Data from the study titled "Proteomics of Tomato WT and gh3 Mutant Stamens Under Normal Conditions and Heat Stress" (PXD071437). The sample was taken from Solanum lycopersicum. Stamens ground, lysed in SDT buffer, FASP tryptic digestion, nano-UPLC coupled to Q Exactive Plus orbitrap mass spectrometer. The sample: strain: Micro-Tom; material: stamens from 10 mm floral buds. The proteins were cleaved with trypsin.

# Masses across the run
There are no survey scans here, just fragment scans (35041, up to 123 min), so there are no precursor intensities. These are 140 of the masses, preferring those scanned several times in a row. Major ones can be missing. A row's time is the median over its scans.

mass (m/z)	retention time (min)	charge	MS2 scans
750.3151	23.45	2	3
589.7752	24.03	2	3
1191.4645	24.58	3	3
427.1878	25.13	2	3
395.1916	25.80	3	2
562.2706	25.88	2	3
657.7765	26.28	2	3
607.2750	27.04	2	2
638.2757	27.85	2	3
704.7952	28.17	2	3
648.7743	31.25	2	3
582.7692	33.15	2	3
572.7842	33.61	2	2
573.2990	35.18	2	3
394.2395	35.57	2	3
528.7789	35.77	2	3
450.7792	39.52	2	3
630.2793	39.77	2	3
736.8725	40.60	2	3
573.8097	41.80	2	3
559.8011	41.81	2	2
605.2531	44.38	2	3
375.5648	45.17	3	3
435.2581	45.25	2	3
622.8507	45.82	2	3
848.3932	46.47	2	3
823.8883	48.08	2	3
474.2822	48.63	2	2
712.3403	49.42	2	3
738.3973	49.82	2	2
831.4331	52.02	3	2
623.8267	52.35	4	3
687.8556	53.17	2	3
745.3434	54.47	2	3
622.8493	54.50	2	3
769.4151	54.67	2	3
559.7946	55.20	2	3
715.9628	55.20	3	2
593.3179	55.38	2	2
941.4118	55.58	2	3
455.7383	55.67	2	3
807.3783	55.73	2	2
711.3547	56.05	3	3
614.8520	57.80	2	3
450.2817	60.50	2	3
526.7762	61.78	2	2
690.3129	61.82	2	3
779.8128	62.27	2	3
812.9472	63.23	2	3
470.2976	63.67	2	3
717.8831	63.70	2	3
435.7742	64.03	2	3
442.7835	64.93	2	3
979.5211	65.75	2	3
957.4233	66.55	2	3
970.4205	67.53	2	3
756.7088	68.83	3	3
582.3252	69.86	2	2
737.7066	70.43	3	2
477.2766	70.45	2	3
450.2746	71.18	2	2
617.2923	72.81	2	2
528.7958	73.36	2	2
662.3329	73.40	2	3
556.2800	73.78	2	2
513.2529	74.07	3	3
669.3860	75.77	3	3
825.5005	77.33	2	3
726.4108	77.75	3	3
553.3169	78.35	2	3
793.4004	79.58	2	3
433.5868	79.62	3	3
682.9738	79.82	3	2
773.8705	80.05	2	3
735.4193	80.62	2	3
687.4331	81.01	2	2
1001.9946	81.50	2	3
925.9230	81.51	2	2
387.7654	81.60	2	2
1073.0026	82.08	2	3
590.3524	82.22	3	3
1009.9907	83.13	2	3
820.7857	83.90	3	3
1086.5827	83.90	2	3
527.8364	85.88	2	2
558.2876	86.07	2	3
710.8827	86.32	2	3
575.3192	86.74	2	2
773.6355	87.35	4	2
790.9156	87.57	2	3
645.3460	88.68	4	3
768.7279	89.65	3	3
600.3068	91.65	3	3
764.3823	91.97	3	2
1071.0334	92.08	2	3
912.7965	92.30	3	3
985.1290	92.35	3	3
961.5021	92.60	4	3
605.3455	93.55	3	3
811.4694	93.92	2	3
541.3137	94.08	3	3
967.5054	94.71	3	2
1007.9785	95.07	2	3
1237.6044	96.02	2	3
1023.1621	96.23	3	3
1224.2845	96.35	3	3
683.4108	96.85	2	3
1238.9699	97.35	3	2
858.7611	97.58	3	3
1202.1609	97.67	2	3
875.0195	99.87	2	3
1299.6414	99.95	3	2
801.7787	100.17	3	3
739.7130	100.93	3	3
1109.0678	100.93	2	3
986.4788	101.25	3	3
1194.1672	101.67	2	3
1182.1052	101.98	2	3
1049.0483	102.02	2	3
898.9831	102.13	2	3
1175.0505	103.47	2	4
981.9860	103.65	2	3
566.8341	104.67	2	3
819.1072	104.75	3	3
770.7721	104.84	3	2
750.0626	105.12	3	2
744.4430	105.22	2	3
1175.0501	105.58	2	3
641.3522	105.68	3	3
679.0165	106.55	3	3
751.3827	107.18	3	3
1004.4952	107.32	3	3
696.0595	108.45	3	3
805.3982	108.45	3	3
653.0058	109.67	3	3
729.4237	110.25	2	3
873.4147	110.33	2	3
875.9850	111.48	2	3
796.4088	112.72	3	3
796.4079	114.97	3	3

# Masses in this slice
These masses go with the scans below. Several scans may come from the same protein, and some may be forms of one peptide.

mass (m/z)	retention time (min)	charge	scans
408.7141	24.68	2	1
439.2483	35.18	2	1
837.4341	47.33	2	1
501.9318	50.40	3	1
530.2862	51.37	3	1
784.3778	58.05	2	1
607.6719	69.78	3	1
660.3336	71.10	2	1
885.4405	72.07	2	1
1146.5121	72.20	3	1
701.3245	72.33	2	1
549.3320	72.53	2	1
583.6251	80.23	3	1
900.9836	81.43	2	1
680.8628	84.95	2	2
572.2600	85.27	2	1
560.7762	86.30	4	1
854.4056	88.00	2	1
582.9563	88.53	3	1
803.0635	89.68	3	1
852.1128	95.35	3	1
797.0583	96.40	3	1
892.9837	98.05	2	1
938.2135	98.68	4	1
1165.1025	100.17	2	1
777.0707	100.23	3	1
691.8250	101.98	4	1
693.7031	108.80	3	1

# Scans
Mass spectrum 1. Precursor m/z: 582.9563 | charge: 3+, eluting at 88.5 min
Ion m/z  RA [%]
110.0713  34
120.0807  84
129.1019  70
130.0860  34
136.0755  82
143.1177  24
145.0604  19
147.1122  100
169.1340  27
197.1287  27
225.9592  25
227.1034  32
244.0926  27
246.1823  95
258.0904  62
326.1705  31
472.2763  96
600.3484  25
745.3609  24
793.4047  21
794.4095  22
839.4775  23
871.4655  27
Candidates:
1) SGIENMLMHYVPEVK	0.90
Protein: Scaffold protein Nfu/NifU N-terminal domain-containing protein (LOC101245903, A0A3Q7IQT6)
Fragment assignments:
147.1122 → y1
246.1823 → y2
472.2763 → y4
871.4655 → y7
145.0604 → b2
745.3609 → b7
129.1019 → y1-H2O
130.0860 → y1-NH3
169.1340 → int(VP-CO)
197.1287 → int(VP)
227.1034 → int(PE)
244.0926 → int(EN)
326.1705 → int(VPE)
110.0713 → Imm-H
136.0755 → Imm-Y

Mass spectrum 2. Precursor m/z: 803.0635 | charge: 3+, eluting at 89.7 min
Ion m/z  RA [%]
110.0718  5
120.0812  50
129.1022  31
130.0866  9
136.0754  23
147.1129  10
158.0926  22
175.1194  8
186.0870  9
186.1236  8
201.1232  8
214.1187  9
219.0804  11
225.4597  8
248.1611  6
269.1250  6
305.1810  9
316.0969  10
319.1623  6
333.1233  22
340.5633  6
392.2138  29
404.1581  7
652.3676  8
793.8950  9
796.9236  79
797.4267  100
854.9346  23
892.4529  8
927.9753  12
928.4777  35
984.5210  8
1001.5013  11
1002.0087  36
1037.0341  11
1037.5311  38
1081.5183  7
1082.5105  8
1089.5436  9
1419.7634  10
Candidates:
1) NAM(+15.99)AFFDPSRPQDFIFISGTK selected as M+2	0.80
2) NAM(+15.99)AFFDPSRPQ(+0.98)DFIFISGTK selected as M+1	0.20
Either deamidation, or the instrument picked a heavier isotope.
Protein: sulfate adenylyltransferase (A0A3Q7G0X6)
Fragment assignments under the best match:
147.1129 → y1
248.1611 → y2
305.1810 → y3
392.2138 → y4
652.3676 → y6
796.9236 → y14^2
927.9753 → y16^2
1001.5013 → y17^2
1037.0341 → y18^2
186.0870 → b2
333.1233 → b3
404.1581 → b4
129.1022 → y1-H2O
130.0866 → y1-NH3
269.1250 → b3-CH4SO
316.0969 → b3-NH3
158.0926 → a2
201.1232 → int(IS)
219.0804 → int(AM(+15.99))
120.0812 → Imm-F
797.4267 → y14^2+i
928.4777 → y16^2+i
1002.0087 → y17^2+i
1037.5311 → y18^2+i

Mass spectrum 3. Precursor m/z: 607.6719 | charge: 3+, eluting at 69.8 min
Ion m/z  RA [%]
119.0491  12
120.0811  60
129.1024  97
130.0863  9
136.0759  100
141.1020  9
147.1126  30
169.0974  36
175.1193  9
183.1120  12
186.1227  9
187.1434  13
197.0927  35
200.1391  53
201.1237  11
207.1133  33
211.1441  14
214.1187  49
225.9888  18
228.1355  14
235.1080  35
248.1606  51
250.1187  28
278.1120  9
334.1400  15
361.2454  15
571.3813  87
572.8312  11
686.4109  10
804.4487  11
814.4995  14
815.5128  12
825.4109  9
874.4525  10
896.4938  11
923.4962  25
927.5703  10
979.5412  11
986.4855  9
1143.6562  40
Candidates:
1) VNYSTISEIKDPLITK	0.99
Protein: 4-alpha-glucanotransferase (LOC101250983, A0A3Q7GX01)
Fragment assignments:
147.1126 → y1
248.1606 → y2
361.2454 → y3
571.3813 → y5
686.4109 → y6
814.4995 → y7
1143.6562 → y10
804.4487 → y14^2
214.1187 → b2
129.1024 → y1-H2O
130.0863 → y1-NH3
197.0927 → b2-NH3
186.1227 → a2
183.1120 → int(IS-H2O)
201.1237 → int(IS)
211.1441 → int(PL)
250.1187 → int(NY-CO)
278.1120 → int(NY)
136.0759 → Imm-Y

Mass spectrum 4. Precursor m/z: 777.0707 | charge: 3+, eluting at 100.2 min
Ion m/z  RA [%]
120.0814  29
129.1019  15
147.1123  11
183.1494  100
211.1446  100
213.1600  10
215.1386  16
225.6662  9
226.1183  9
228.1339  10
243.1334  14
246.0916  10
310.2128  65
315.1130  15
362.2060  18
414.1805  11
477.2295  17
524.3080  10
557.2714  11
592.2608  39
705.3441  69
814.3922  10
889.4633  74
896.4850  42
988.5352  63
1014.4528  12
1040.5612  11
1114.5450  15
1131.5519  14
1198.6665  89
Candidates:
1) LEDGSVVNMSVPIVLAIDDSQK	0.90
Protein: sulfate adenylyltransferase (A0A3Q7G0X6)
Fragment assignments:
147.1123 → y1
362.2060 → y3
477.2295 → y4
592.2608 → y5
705.3441 → y6
889.4633 → y8
988.5352 → y9
1198.6665 → y11
243.1334 → b2
814.3922 → b8
1131.5519 → b11
129.1019 → y1-H2O
1014.4528 → b10-H2O
215.1386 → a2
183.1494 → int(PI-CO)
211.1446 → int(PI)
213.1600 → int(IV)
246.0916 → int(NM)
310.2128 → int(VPI)

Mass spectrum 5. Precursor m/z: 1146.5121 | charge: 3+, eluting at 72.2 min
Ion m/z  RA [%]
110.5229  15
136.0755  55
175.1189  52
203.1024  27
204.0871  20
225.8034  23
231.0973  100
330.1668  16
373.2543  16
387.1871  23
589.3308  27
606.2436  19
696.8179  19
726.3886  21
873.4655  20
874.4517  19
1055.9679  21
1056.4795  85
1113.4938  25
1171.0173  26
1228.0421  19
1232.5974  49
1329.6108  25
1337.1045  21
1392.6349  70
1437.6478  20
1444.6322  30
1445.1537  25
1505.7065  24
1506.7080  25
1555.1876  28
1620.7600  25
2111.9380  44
Candidates:
1) TEVGYSQGYLDNPTYEDIC(+57.02)SGNTFHSEVVR	0.99
Protein: Peptide methionine sulfoxide reductase (MSRA4, G3K2M4)
Fragment assignments:
175.1189 → y1
373.2543 → y3
589.3308 → y5
726.3886 → y6
873.4655 → y7
1232.5974 → y11
1392.6349 → y12
696.8179 → y12^2
1505.7065 → y13
1620.7600 → y14
1055.9679 → y18^2
1337.1045 → y23^2
1444.6322 → y25^2
231.0973 → b2
330.1668 → b3
387.1871 → b4
203.1024 → a2
606.2436 → int(PTYED)
136.0755 → Imm-Y
1506.7080 → y13+i

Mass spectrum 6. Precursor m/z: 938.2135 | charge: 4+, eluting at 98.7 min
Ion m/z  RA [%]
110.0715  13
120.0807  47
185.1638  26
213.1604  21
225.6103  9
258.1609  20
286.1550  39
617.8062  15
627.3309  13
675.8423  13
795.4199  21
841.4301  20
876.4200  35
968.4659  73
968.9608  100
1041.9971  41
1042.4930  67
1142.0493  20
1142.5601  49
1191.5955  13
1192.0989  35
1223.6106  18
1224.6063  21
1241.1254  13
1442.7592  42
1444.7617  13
Candidates:
1) VLEDGVLDPETTVVSIFPSPMHYAGPTEVQWHAK	0.90
Protein: sulfate adenylyltransferase (A0A3Q7G0X6)
Fragment assignments:
1223.6106 → y11
876.4200 → y15^2
968.4659 → y17^2
1041.9971 → y18^2
1142.0493 → y20^2
1191.5955 → y21^2
1241.1254 → y22^2
213.1604 → b2
841.4301 → b8
185.1638 → a2
627.3309 → int(PETTVV)
110.0715 → Imm-H
120.0807 → Imm-F
968.9608 → y17^2+i
1042.4930 → y18^2+i
1142.5601 → y20^2+i
1192.0989 → y21^2+i
1224.6063 → y11+i

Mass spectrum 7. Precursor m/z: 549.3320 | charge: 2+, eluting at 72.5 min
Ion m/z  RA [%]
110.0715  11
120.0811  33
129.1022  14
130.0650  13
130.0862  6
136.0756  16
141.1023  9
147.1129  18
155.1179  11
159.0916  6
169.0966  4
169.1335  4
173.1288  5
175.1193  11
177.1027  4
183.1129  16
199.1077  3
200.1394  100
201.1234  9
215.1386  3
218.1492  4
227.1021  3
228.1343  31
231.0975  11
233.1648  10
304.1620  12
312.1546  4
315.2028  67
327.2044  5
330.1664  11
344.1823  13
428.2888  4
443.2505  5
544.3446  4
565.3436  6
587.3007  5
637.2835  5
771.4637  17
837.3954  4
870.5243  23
Candidates:
1) NIVTEILPAK	0.99
Protein: Peptide methionine sulfoxide reductase (MSRA4, G3K2M4)
Fragment assignments:
147.1129 → y1
218.1492 → y2
315.2028 → y3
428.2888 → y4
771.4637 → y7
870.5243 → y8
228.1343 → b2
327.2044 → b3
129.1022 → y1-H2O
130.0862 → y1-NH3
201.1234 → y2-NH3
200.1394 → a2
141.1023 → int(PA-CO)
169.0966 → int(PA)
231.0975 → int(TE)
312.1546 → int(VTE-H2O)
330.1664 → int(VTE)
344.1823 → int(TEI)
443.2505 → int(IVTE)

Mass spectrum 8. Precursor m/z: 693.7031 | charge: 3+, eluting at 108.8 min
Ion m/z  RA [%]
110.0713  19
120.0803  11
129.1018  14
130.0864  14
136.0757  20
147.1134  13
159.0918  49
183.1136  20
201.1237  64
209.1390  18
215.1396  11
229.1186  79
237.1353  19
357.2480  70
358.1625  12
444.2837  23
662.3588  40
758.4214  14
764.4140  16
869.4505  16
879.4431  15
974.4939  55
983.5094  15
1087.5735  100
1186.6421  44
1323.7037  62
Candidates:
1) IDLEWVHVLSEGWASPLK	0.99
Protein: sulfate adenylyltransferase (A0A3Q7G0X6)
Fragment assignments:
147.1134 → y1
357.2480 → y3
444.2837 → y4
758.4214 → y7
974.4939 → y9
1087.5735 → y10
1186.6421 → y11
1323.7037 → y12
662.3588 → y12^2
869.4505 → y15^2
983.5094 → y17^2
229.1186 → b2
129.1018 → y1-H2O
130.0864 → y1-NH3
201.1237 → a2
209.1390 → int(VH-CO)
237.1353 → int(VH)
358.1625 → int(DLE)
110.0713 → Imm-H
159.0918 → Imm-W

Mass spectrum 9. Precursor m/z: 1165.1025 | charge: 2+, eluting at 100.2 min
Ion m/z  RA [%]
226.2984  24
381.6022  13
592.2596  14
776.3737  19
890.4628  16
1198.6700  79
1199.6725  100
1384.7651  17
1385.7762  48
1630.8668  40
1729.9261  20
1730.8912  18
Candidates:
1) LEDGSVVNMSVPIVLAIDDSQK	0.60
2) something unlisted	0.40
Protein: sulfate adenylyltransferase (A0A3Q7G0X6), if the peptide is right
Fragment assignments:
592.2596 → y5
776.3737 → y7
1198.6700 → y11
1384.7651 → y13
1199.6725 → y11+i

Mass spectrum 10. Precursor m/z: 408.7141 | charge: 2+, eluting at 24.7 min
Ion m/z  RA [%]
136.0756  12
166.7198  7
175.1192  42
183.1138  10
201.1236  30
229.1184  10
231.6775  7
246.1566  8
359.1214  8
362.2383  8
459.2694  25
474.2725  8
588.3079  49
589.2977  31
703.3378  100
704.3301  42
Candidates:
1) IDENVAR	0.99
Protein: non-specific serine/threonine protein kinase (LOC101248921, A0A3Q7EQ44)
Fragment assignments:
175.1192 → y1
246.1566 → y2
459.2694 → y4
588.3079 → y5
703.3378 → y6
229.1184 → b2
201.1236 → a2
359.1214 → int(DEN)

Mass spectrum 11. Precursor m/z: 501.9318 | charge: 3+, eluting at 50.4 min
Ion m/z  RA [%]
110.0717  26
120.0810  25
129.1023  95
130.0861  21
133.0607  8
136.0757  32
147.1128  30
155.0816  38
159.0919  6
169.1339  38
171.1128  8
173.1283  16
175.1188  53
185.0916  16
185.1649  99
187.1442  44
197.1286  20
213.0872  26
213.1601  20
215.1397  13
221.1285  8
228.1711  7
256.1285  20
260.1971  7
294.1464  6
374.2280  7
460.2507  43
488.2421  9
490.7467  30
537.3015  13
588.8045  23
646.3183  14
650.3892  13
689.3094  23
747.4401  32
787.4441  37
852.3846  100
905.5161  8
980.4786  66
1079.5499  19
Candidates:
1) VIDPVKYNDGLDR	0.99
Protein: sulfate adenylyltransferase (A0A3Q7G0X6)
Fragment assignments:
175.1188 → y1
460.2507 → y4
852.3846 → y7
980.4786 → y8
490.7467 → y8^2
1079.5499 → y9
588.8045 → y10^2
646.3183 → y11^2
213.1601 → b2
185.1649 → a2
169.1339 → int(PV-CO)
171.1128 → int(GL)
185.0916 → int(DP-CO)
197.1286 → int(PV)
213.0872 → int(DP)
228.1711 → int(VK)
136.0757 → Imm-Y

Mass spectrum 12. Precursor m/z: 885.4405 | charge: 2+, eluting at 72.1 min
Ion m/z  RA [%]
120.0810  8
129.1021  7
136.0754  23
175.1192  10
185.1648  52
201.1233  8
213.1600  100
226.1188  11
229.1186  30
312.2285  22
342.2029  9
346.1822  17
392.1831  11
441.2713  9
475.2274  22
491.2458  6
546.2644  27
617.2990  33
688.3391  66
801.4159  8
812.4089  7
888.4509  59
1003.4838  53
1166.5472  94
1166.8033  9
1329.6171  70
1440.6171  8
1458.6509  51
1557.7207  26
Candidates:
1) VLVEYYDSLAAAENGR	0.99
Protein: sulfate adenylyltransferase (A0A3Q7G0X6)
Fragment assignments:
175.1192 → y1
346.1822 → y3
475.2274 → y4
546.2644 → y5
617.2990 → y6
688.3391 → y7
801.4159 → y8
888.4509 → y9
1003.4838 → y10
1166.5472 → y11
1329.6171 → y12
1458.6509 → y13
1557.7207 → y14
213.1600 → b2
312.2285 → b3
441.2713 → b4
185.1648 → a2
201.1233 → int(SL)
229.1186 → int(VE)
342.2029 → int(LVE)
392.1831 → int(VEY)
136.0754 → Imm-Y

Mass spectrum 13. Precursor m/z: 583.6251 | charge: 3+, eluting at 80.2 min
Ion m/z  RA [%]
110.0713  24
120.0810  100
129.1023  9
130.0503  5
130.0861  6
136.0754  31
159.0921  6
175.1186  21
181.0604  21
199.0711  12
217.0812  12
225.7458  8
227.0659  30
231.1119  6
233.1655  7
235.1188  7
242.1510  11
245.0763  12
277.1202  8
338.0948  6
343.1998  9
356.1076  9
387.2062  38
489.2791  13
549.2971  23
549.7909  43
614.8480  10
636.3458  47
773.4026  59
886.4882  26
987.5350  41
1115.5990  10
Candidates:
1) EDEFLQTLHFNSIR	0.99
Protein: sulfate adenylyltransferase (A0A3Q7G0X6)
Fragment assignments:
175.1186 → y1
489.2791 → y4
636.3458 → y5
773.4026 → y6
387.2062 → y6^2
886.4882 → y7
987.5350 → y8
1115.5990 → y9
614.8480 → y10^2
245.0763 → b2
549.2971 → y9-H2O^2
549.7909 → y9-NH3^2
227.0659 → b2-H2O
356.1076 → b3-H2O
217.0812 → a2
242.1510 → int(LQ)
277.1202 → int(EF)
343.1998 → int(LQT)
110.0713 → Imm-H
120.0810 → Imm-F

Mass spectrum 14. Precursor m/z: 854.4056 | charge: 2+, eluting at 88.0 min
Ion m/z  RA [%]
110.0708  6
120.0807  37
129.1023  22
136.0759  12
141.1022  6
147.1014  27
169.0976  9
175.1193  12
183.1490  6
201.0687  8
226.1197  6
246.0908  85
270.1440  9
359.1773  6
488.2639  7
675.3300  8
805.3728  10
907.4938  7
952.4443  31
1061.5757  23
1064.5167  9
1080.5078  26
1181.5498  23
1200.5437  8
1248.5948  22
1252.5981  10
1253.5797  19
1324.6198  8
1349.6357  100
Candidates:
1) MNIPATQFGNWSWR	0.99
Protein: 4-alpha-glucanotransferase (LOC101250983, A0A3Q7GX01)
Fragment assignments:
175.1193 → y1
805.3728 → y6
952.4443 → y7
1080.5078 → y8
1181.5498 → y9
1252.5981 → y10
1349.6357 → y11
675.3300 → y11^2
246.0908 → b2
359.1773 → b3
141.1022 → int(PA-CO)
169.0976 → int(PA)
270.1440 → int(PAT)
120.0807 → Imm-F

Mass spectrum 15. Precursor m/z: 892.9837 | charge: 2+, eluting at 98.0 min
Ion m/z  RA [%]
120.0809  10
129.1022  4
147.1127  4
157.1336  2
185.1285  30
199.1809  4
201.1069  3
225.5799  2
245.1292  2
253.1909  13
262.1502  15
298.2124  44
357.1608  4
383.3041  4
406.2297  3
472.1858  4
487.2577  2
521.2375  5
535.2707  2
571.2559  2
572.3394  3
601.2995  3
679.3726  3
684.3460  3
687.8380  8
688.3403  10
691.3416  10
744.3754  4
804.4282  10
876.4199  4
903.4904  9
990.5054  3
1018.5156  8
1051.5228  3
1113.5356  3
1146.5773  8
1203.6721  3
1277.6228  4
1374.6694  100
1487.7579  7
Candidates:
1) IAIIPMQDVLGLGSDSR	0.99
Protein: 4-alpha-glucanotransferase (LOC101250983, A0A3Q7GX01)
Fragment assignments:
262.1502 → y2
521.2375 → y5
691.3416 → y7
804.4282 → y8
903.4904 → y9
1018.5156 → y10
1146.5773 → y11
1277.6228 → y12
1374.6694 → y13
687.8380 → y13^2
1487.7579 → y14
744.3754 → y14^2
185.1285 → b2
298.2124 → b3
245.1292 → y2-NH3
157.1336 → a2
357.1608 → int(PMQ)
472.1858 → int(PMQD)
571.2559 → int(PMQDV)
688.3403 → y13^2+i

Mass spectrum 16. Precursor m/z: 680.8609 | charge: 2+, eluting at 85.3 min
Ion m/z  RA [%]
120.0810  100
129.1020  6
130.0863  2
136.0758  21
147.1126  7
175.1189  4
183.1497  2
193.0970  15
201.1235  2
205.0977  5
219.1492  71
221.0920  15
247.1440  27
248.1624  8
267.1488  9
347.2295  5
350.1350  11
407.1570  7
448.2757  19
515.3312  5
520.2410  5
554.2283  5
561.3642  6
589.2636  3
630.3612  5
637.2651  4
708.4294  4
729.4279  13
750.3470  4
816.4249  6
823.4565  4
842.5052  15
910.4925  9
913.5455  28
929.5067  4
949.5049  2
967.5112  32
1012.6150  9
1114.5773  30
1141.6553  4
Candidates:
1) VFFGSDFITVTK	0.99
Protein: Scaffold protein Nfu/NifU N-terminal domain-containing protein (LOC101245903, A0A3Q7IQT6)
Fragment assignments:
147.1126 → y1
248.1624 → y2
347.2295 → y3
448.2757 → y4
561.3642 → y5
708.4294 → y6
823.4565 → y7
910.4925 → y8
967.5112 → y9
1114.5773 → y10
247.1440 → b2
129.1020 → y1-H2O
130.0863 → y1-NH3
949.5049 → y9-H2O
219.1492 → a2
201.1235 → int(TV)
205.0977 → int(FG)
350.1350 → int(SDF)
407.1570 → int(FGSD)
120.0810 → Imm-F

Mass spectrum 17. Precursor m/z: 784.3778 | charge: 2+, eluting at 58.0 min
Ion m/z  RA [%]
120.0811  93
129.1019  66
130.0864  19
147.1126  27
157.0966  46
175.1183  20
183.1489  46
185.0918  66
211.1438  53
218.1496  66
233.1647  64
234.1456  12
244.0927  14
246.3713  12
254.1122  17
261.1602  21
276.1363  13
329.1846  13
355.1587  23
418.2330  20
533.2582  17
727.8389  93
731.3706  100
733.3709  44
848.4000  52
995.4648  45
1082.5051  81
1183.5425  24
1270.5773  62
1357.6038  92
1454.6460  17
Candidates:
1) IPSSTSFDSLDAEAK	0.99
Protein: 4-alpha-glucanotransferase (LOC101250983, A0A3Q7GX01)
Fragment assignments:
147.1126 → y1
218.1496 → y2
418.2330 → y4
533.2582 → y5
733.3709 → y7
848.4000 → y8
995.4648 → y9
1082.5051 → y10
1183.5425 → y11
1270.5773 → y12
1357.6038 → y13
1454.6460 → y14
727.8389 → y14^2
211.1438 → b2
129.1019 → y1-H2O
130.0864 → y1-NH3
329.1846 → y3-H2O
183.1489 → a2
157.0966 → int(PS-CO)
185.0918 → int(PS)
120.0811 → Imm-F

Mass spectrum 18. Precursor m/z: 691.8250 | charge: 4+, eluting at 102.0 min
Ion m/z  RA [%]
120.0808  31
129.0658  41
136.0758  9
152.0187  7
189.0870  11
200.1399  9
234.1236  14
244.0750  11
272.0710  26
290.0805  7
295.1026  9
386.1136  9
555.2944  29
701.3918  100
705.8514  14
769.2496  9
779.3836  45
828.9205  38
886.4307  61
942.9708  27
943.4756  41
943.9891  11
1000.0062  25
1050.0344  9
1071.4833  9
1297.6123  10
Candidates:
1) EC(+57.02)NFDTLLDVFWDRHDPTTLNR	0.90
Protein: Peptide methionine sulfoxide reductase (MSRA4, G3K2M4)
Fragment assignments:
701.3918 → y6
555.2944 → y9^2
705.8514 → y11^2
779.3836 → y12^2
828.9205 → y13^2
886.4307 → y14^2
942.9708 → y15^2
1050.0344 → y17^2
290.0805 → b2
272.0710 → b2-H2O
386.1136 → b3-H2O
120.0808 → Imm-F
943.4756 → y15^2+i

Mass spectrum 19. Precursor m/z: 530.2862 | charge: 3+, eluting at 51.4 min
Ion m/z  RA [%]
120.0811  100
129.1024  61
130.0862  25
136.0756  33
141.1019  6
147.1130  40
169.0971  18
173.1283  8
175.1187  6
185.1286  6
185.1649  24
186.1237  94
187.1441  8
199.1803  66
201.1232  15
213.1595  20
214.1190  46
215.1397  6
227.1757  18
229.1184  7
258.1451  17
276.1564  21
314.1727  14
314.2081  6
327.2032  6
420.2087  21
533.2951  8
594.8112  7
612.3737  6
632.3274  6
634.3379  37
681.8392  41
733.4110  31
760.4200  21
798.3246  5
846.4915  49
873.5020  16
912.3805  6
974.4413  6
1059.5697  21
Candidates:
1) LLSSEGELKDQLEK	0.99
Protein: 4-alpha-glucanotransferase (LOC101250983, A0A3Q7GX01)
Fragment assignments:
147.1130 → y1
276.1564 → y2
632.3274 → y5
760.4200 → y6
873.5020 → y7
1059.5697 → y9
594.8112 → y10^2
681.8392 → y12^2
227.1757 → b2
314.2081 → b3
129.1024 → y1-H2O
130.0862 → y1-NH3
258.1451 → y2-H2O
199.1803 → a2
Likely interfering peptide: NVIVTISADK, charge 2, m/z 530.31; its peaks: b2 214.1190, b3 327.2032, y4 420.2087, y5 533.2951, y6 634.3379, y7 733.4110, y8 846.4915

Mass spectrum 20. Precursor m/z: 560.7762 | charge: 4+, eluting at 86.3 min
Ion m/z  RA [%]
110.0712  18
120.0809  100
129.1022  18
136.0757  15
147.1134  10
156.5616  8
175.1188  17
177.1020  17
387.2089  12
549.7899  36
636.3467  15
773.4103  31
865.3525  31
Compared with scan 13, the neutral mass is about 491.22 Da heavier. Recurring here: that scan's y1, y5, y6 and y6^2.
Candidates:
1) GFMREDEFLQTLHFNSIR	0.60
2) something unlisted	0.40
Protein: sulfate adenylyltransferase (A0A3Q7G0X6), if the peptide is right
Fragment assignments:
175.1188 → y1
636.3467 → y5
773.4103 → y6
387.2089 → y6^2
865.3525 → b7
549.7899 → y9-NH3^2
177.1020 → a2
110.0712 → Imm-H
120.0809 → Imm-F

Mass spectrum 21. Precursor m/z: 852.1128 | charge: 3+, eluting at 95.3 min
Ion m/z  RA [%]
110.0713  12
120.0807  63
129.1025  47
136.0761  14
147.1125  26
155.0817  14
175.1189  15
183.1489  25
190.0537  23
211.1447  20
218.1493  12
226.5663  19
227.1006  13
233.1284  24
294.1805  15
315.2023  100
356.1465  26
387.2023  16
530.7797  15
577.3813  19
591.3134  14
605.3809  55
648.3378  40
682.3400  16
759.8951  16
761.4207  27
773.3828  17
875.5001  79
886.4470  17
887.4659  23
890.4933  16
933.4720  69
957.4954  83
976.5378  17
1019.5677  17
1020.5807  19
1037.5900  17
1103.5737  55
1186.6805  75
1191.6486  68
Candidates:
1) AGILLHPTSFPGPYGIGDLGPEAFK	0.90
Protein: 4-alpha-glucanotransferase (LOC101250983, A0A3Q7GX01)
Fragment assignments:
147.1125 → y1
294.1805 → y2
591.3134 → y5
648.3378 → y6
761.4207 → y7
933.4720 → y9
1103.5737 → y11
682.3400 → y13^2
605.3809 → b6
890.4933 → b9
1037.5900 → b10
1191.6486 → b12
129.1025 → y1-H2O
1019.5677 → b10-H2O
577.3813 → a6
155.0817 → int(PG)
227.1006 → int(PE)
110.0713 → Imm-H
120.0807 → Imm-F
136.0761 → Imm-Y

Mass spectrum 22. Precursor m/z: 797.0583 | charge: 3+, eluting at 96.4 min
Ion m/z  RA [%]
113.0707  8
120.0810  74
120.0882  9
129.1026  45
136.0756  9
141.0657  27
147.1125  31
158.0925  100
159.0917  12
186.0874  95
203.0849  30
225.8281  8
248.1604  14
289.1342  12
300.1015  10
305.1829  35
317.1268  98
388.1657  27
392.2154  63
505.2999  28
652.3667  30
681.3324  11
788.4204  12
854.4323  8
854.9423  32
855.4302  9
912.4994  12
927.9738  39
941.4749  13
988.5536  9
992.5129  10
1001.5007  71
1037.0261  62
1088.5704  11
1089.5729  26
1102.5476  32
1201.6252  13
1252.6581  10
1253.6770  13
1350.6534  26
Candidates:
1) NAMAFFDPSRPQDFIFISGTK	0.99
Protein: sulfate adenylyltransferase (A0A3Q7G0X6)
Fragment assignments:
147.1125 → y1
248.1604 → y2
305.1829 → y3
392.2154 → y4
505.2999 → y5
652.3667 → y6
1252.6581 → y11
854.4323 → y15^2
927.9738 → y16^2
1001.5007 → y17^2
1037.0261 → y18^2
1102.5476 → y19^2
186.0874 → b2
317.1268 → b3
388.1657 → b4
129.1026 → y1-H2O
788.4204 → y14-NH3^2
992.5129 → y17-H2O^2
300.1015 → b3-NH3
158.0925 → a2
289.1342 → a3
203.0849 → int(AM)
681.3324 → int(PSRPQD)
120.0810 → Imm-F

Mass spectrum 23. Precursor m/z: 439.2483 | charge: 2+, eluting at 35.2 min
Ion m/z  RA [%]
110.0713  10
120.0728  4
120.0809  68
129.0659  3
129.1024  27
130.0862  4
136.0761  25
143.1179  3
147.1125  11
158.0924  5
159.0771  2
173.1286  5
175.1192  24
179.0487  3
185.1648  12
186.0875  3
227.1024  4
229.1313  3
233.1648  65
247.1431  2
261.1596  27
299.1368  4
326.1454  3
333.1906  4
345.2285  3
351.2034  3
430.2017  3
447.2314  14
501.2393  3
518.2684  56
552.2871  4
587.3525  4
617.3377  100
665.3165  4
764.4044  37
Candidates:
1) IFVANSAR	0.99
Protein: non-specific serine/threonine protein kinase (LOC101248921, A0A3Q7EQ44)
Fragment assignments:
175.1192 → y1
333.1906 → y3
447.2314 → y4
518.2684 → y5
617.3377 → y6
764.4044 → y7
261.1596 → b2
158.0924 → y1-NH3
229.1313 → y2-NH3
430.2017 → y4-NH3
501.2393 → y5-NH3
233.1648 → a2
159.0771 → int(SA)
186.0875 → int(AN)
247.1431 → int(FV)
120.0809 → Imm-F

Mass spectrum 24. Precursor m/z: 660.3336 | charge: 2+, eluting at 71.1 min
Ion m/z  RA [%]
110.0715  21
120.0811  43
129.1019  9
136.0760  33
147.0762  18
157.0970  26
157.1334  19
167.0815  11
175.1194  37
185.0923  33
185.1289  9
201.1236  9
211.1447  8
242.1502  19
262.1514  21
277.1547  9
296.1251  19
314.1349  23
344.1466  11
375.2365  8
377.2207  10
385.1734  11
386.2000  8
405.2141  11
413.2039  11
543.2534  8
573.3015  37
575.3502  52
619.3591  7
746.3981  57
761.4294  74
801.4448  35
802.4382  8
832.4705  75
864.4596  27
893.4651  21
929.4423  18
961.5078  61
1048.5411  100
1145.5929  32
Candidates:
1) SSPSEAWSLISR	0.99
Protein: MSP domain-containing protein (LOC101245885, A0A3Q7F4A5)
Fragment assignments:
175.1194 → y1
262.1514 → y2
375.2365 → y3
575.3502 → y5
761.4294 → y6
832.4705 → y7
961.5078 → y8
1048.5411 → y9
1145.5929 → y10
573.3015 → y10^2
147.0762 → a2
157.0970 → int(SP-CO)
167.0815 → int(SP-H2O)
185.0923 → int(SP)
201.1236 → int(SL)
296.1251 → int(PSE-H2O)
314.1349 → int(PSE)
385.1734 → int(PSEA)

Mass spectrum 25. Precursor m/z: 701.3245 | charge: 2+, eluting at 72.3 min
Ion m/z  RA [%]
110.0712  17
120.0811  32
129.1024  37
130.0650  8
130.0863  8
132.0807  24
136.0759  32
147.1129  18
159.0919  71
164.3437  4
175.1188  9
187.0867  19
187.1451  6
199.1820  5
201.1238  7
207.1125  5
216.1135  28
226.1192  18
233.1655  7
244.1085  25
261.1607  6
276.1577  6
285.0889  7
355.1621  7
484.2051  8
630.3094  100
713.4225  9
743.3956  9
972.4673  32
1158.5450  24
Candidates:
1) GWWDNLPQEEK	0.99
Protein: 4-alpha-glucanotransferase (LOC101250983, A0A3Q7GX01)
Fragment assignments:
147.1129 → y1
276.1577 → y2
630.3094 → y5
743.3956 → y6
972.4673 → y8
1158.5450 → y9
244.1085 → b2
129.1024 → y1-H2O
130.0863 → y1-NH3
216.1135 → a2
226.1192 → int(PQ)
355.1621 → int(PQE)
484.2051 → int(PQEE)
159.0919 → Imm-W

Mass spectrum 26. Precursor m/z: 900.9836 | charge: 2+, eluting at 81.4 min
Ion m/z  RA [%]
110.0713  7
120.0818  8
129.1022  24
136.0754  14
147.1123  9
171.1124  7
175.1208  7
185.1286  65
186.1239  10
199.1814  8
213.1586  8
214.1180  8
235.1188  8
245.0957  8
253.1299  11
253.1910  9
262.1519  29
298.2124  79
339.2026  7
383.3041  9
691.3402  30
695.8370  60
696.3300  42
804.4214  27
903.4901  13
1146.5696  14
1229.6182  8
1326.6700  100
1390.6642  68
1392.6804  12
Compared with scan 15, this peptide measures about 16.00 Da heavier. Recurring here: that scan's b2, b3, y2, y7, y8, y9 and y11. Shifted by that mass, divided by the ion's charge: that scan's y13 to 1390.6642, y13^2 to 695.8370.
Candidates:
1) IAIIPM(+15.99)QDVLGLGSDSR	0.99
Protein: 4-alpha-glucanotransferase (LOC101250983, A0A3Q7GX01)
Fragment assignments:
175.1208 → y1
262.1519 → y2
691.3402 → y7
804.4214 → y8
903.4901 → y9
1146.5696 → y11
1390.6642 → y13
695.8370 → y13^2
185.1286 → b2
298.2124 → b3
1229.6182 → y12-CH4SO
1326.6700 → y13-CH4SO
171.1124 → int(LG)
213.1586 → int(VL)
245.0957 → int(PM(+15.99))

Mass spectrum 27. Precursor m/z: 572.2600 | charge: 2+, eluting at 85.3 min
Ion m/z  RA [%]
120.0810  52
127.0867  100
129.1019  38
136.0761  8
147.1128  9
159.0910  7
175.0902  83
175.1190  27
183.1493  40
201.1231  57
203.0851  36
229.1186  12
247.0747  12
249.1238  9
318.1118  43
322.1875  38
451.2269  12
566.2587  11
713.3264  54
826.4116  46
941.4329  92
Candidates:
1) AMDLFDEFR	0.99
Protein: 4-alpha-glucanotransferase (LOC101250983, A0A3Q7GX01)
Fragment assignments:
175.1190 → y1
322.1875 → y2
451.2269 → y3
566.2587 → y4
713.3264 → y5
826.4116 → y6
941.4329 → y7
203.0851 → b2
318.1118 → b3
175.0902 → a2
201.1231 → int(DL-CO)
229.1186 → int(DL)
247.0747 → int(MD)
120.0810 → Imm-F

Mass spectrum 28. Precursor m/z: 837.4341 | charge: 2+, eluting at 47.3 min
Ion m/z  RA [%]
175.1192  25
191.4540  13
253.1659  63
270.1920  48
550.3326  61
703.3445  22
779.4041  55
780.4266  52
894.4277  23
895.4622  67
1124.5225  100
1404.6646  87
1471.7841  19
Candidates:
1) IRPAVQDDGGDIVYR	0.90
Protein: Scaffold protein Nfu/NifU N-terminal domain-containing protein (LOC101245903, A0A3Q7IQT6)
Fragment assignments:
175.1192 → y1
550.3326 → y4
779.4041 → y7
894.4277 → y8
1404.6646 → y13
270.1920 → b2
780.4266 → b7
895.4622 → b8
1124.5225 → b11
253.1659 → b2-NH3

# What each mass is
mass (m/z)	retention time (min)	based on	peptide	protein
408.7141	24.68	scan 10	IDENVAR	non-specific serine/threonine protein kinase (A0A3Q7EQ44)
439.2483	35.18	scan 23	IFVANSAR	non-specific serine/threonine protein kinase (A0A3Q7EQ44)
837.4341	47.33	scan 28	IRPAVQDDGGDIVYR	Scaffold protein Nfu/NifU N-terminal domain-containing protein (A0A3Q7IQT6)
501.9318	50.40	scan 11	VIDPVKYNDGLDR	sulfate adenylyltransferase (A0A3Q7G0X6)
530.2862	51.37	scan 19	LLSSEGELKDQLEK	4-alpha-glucanotransferase (A0A3Q7GX01)
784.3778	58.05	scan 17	IPSSTSFDSLDAEAK	4-alpha-glucanotransferase (A0A3Q7GX01)
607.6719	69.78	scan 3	VNYSTISEIKDPLITK	4-alpha-glucanotransferase (A0A3Q7GX01)
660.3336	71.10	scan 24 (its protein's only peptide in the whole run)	SSPSEAWSLISR	MSP domain-containing protein (A0A3Q7F4A5) (rests on one peptide)
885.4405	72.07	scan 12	VLVEYYDSLAAAENGR	sulfate adenylyltransferase (A0A3Q7G0X6)
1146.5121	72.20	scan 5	TEVGYSQGYLDNPTYEDIC(+57.02)SGNTFHSEVVR	MSRA4
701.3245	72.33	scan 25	GWWDNLPQEEK	4-alpha-glucanotransferase (A0A3Q7GX01)
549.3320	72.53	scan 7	NIVTEILPAK	MSRA4
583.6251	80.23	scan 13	EDEFLQTLHFNSIR	sulfate adenylyltransferase (A0A3Q7G0X6)
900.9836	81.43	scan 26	IAIIPM(+15.99)QDVLGLGSDSR	4-alpha-glucanotransferase (A0A3Q7GX01)
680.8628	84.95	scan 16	VFFGSDFITVTK	Scaffold protein Nfu/NifU N-terminal domain-containing protein (A0A3Q7IQT6)
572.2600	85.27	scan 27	AMDLFDEFR	4-alpha-glucanotransferase (A0A3Q7GX01)
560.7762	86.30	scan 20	GFMREDEFLQTLHFNSIR (uncertain)	sulfate adenylyltransferase (A0A3Q7G0X6), if the peptide is right
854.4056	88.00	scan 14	MNIPATQFGNWSWR	4-alpha-glucanotransferase (A0A3Q7GX01)
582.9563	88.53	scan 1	SGIENMLMHYVPEVK	Scaffold protein Nfu/NifU N-terminal domain-containing protein (A0A3Q7IQT6)
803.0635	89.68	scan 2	NAM(+15.99)AFFDPSRPQDFIFISGTK selected as M+2 (uncertain)	sulfate adenylyltransferase (A0A3Q7G0X6)
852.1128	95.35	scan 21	AGILLHPTSFPGPYGIGDLGPEAFK	4-alpha-glucanotransferase (A0A3Q7GX01)
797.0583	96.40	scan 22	NAMAFFDPSRPQDFIFISGTK	sulfate adenylyltransferase (A0A3Q7G0X6)
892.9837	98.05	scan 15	IAIIPMQDVLGLGSDSR	4-alpha-glucanotransferase (A0A3Q7GX01)
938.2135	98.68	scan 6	VLEDGVLDPETTVVSIFPSPMHYAGPTEVQWHAK	sulfate adenylyltransferase (A0A3Q7G0X6)
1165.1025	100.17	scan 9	LEDGSVVNMSVPIVLAIDDSQK (uncertain)	sulfate adenylyltransferase (A0A3Q7G0X6), if the peptide is right
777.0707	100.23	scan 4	LEDGSVVNMSVPIVLAIDDSQK	sulfate adenylyltransferase (A0A3Q7G0X6)
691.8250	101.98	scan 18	EC(+57.02)NFDTLLDVFWDRHDPTTLNR	MSRA4
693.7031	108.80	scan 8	IDLEWVHVLSEGWASPLK	sulfate adenylyltransferase (A0A3Q7G0X6)

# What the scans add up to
- Scans 1, 16 and 28: 3 peptides of Scaffold protein Nfu/NifU N-terminal domain-containing protein (LOC101245903, A0A3Q7IQT6). These scans cover residues 130-141, 201-215 and 244-258 of its 278 residues.
- Scans 2, 4, 6, 8, 11, 12, 13 and 22: 7 peptides of sulfate adenylyltransferase (A0A3Q7G0X6). These scans cover residues 90-107, 112-147, 215-227, 307-340, 402-422 and 445-460 of its 467 residues. Scans 9 and 20 may belong here too.
- Scans 3, 14, 15, 17, 19, 21, 25, 26 and 27: 8 peptides of 4-alpha-glucanotransferase (LOC101250983, A0A3Q7GX01). These scans cover residues 76-100, 170-185, 190-203, 359-367, 475-485 and 515-560 of its 572 residues.
- Scans 5, 7 and 18: 3 peptides of Peptide methionine sulfoxide reductase (MSRA4, G3K2M4). These scans cover residues 116-145, 152-173 and 211-220 of its 257 residues.
- Scans 10 and 23: 2 peptides of non-specific serine/threonine protein kinase (LOC101248921, A0A3Q7EQ44). These scans cover residues 41-47 and 240-247 of its 361 residues.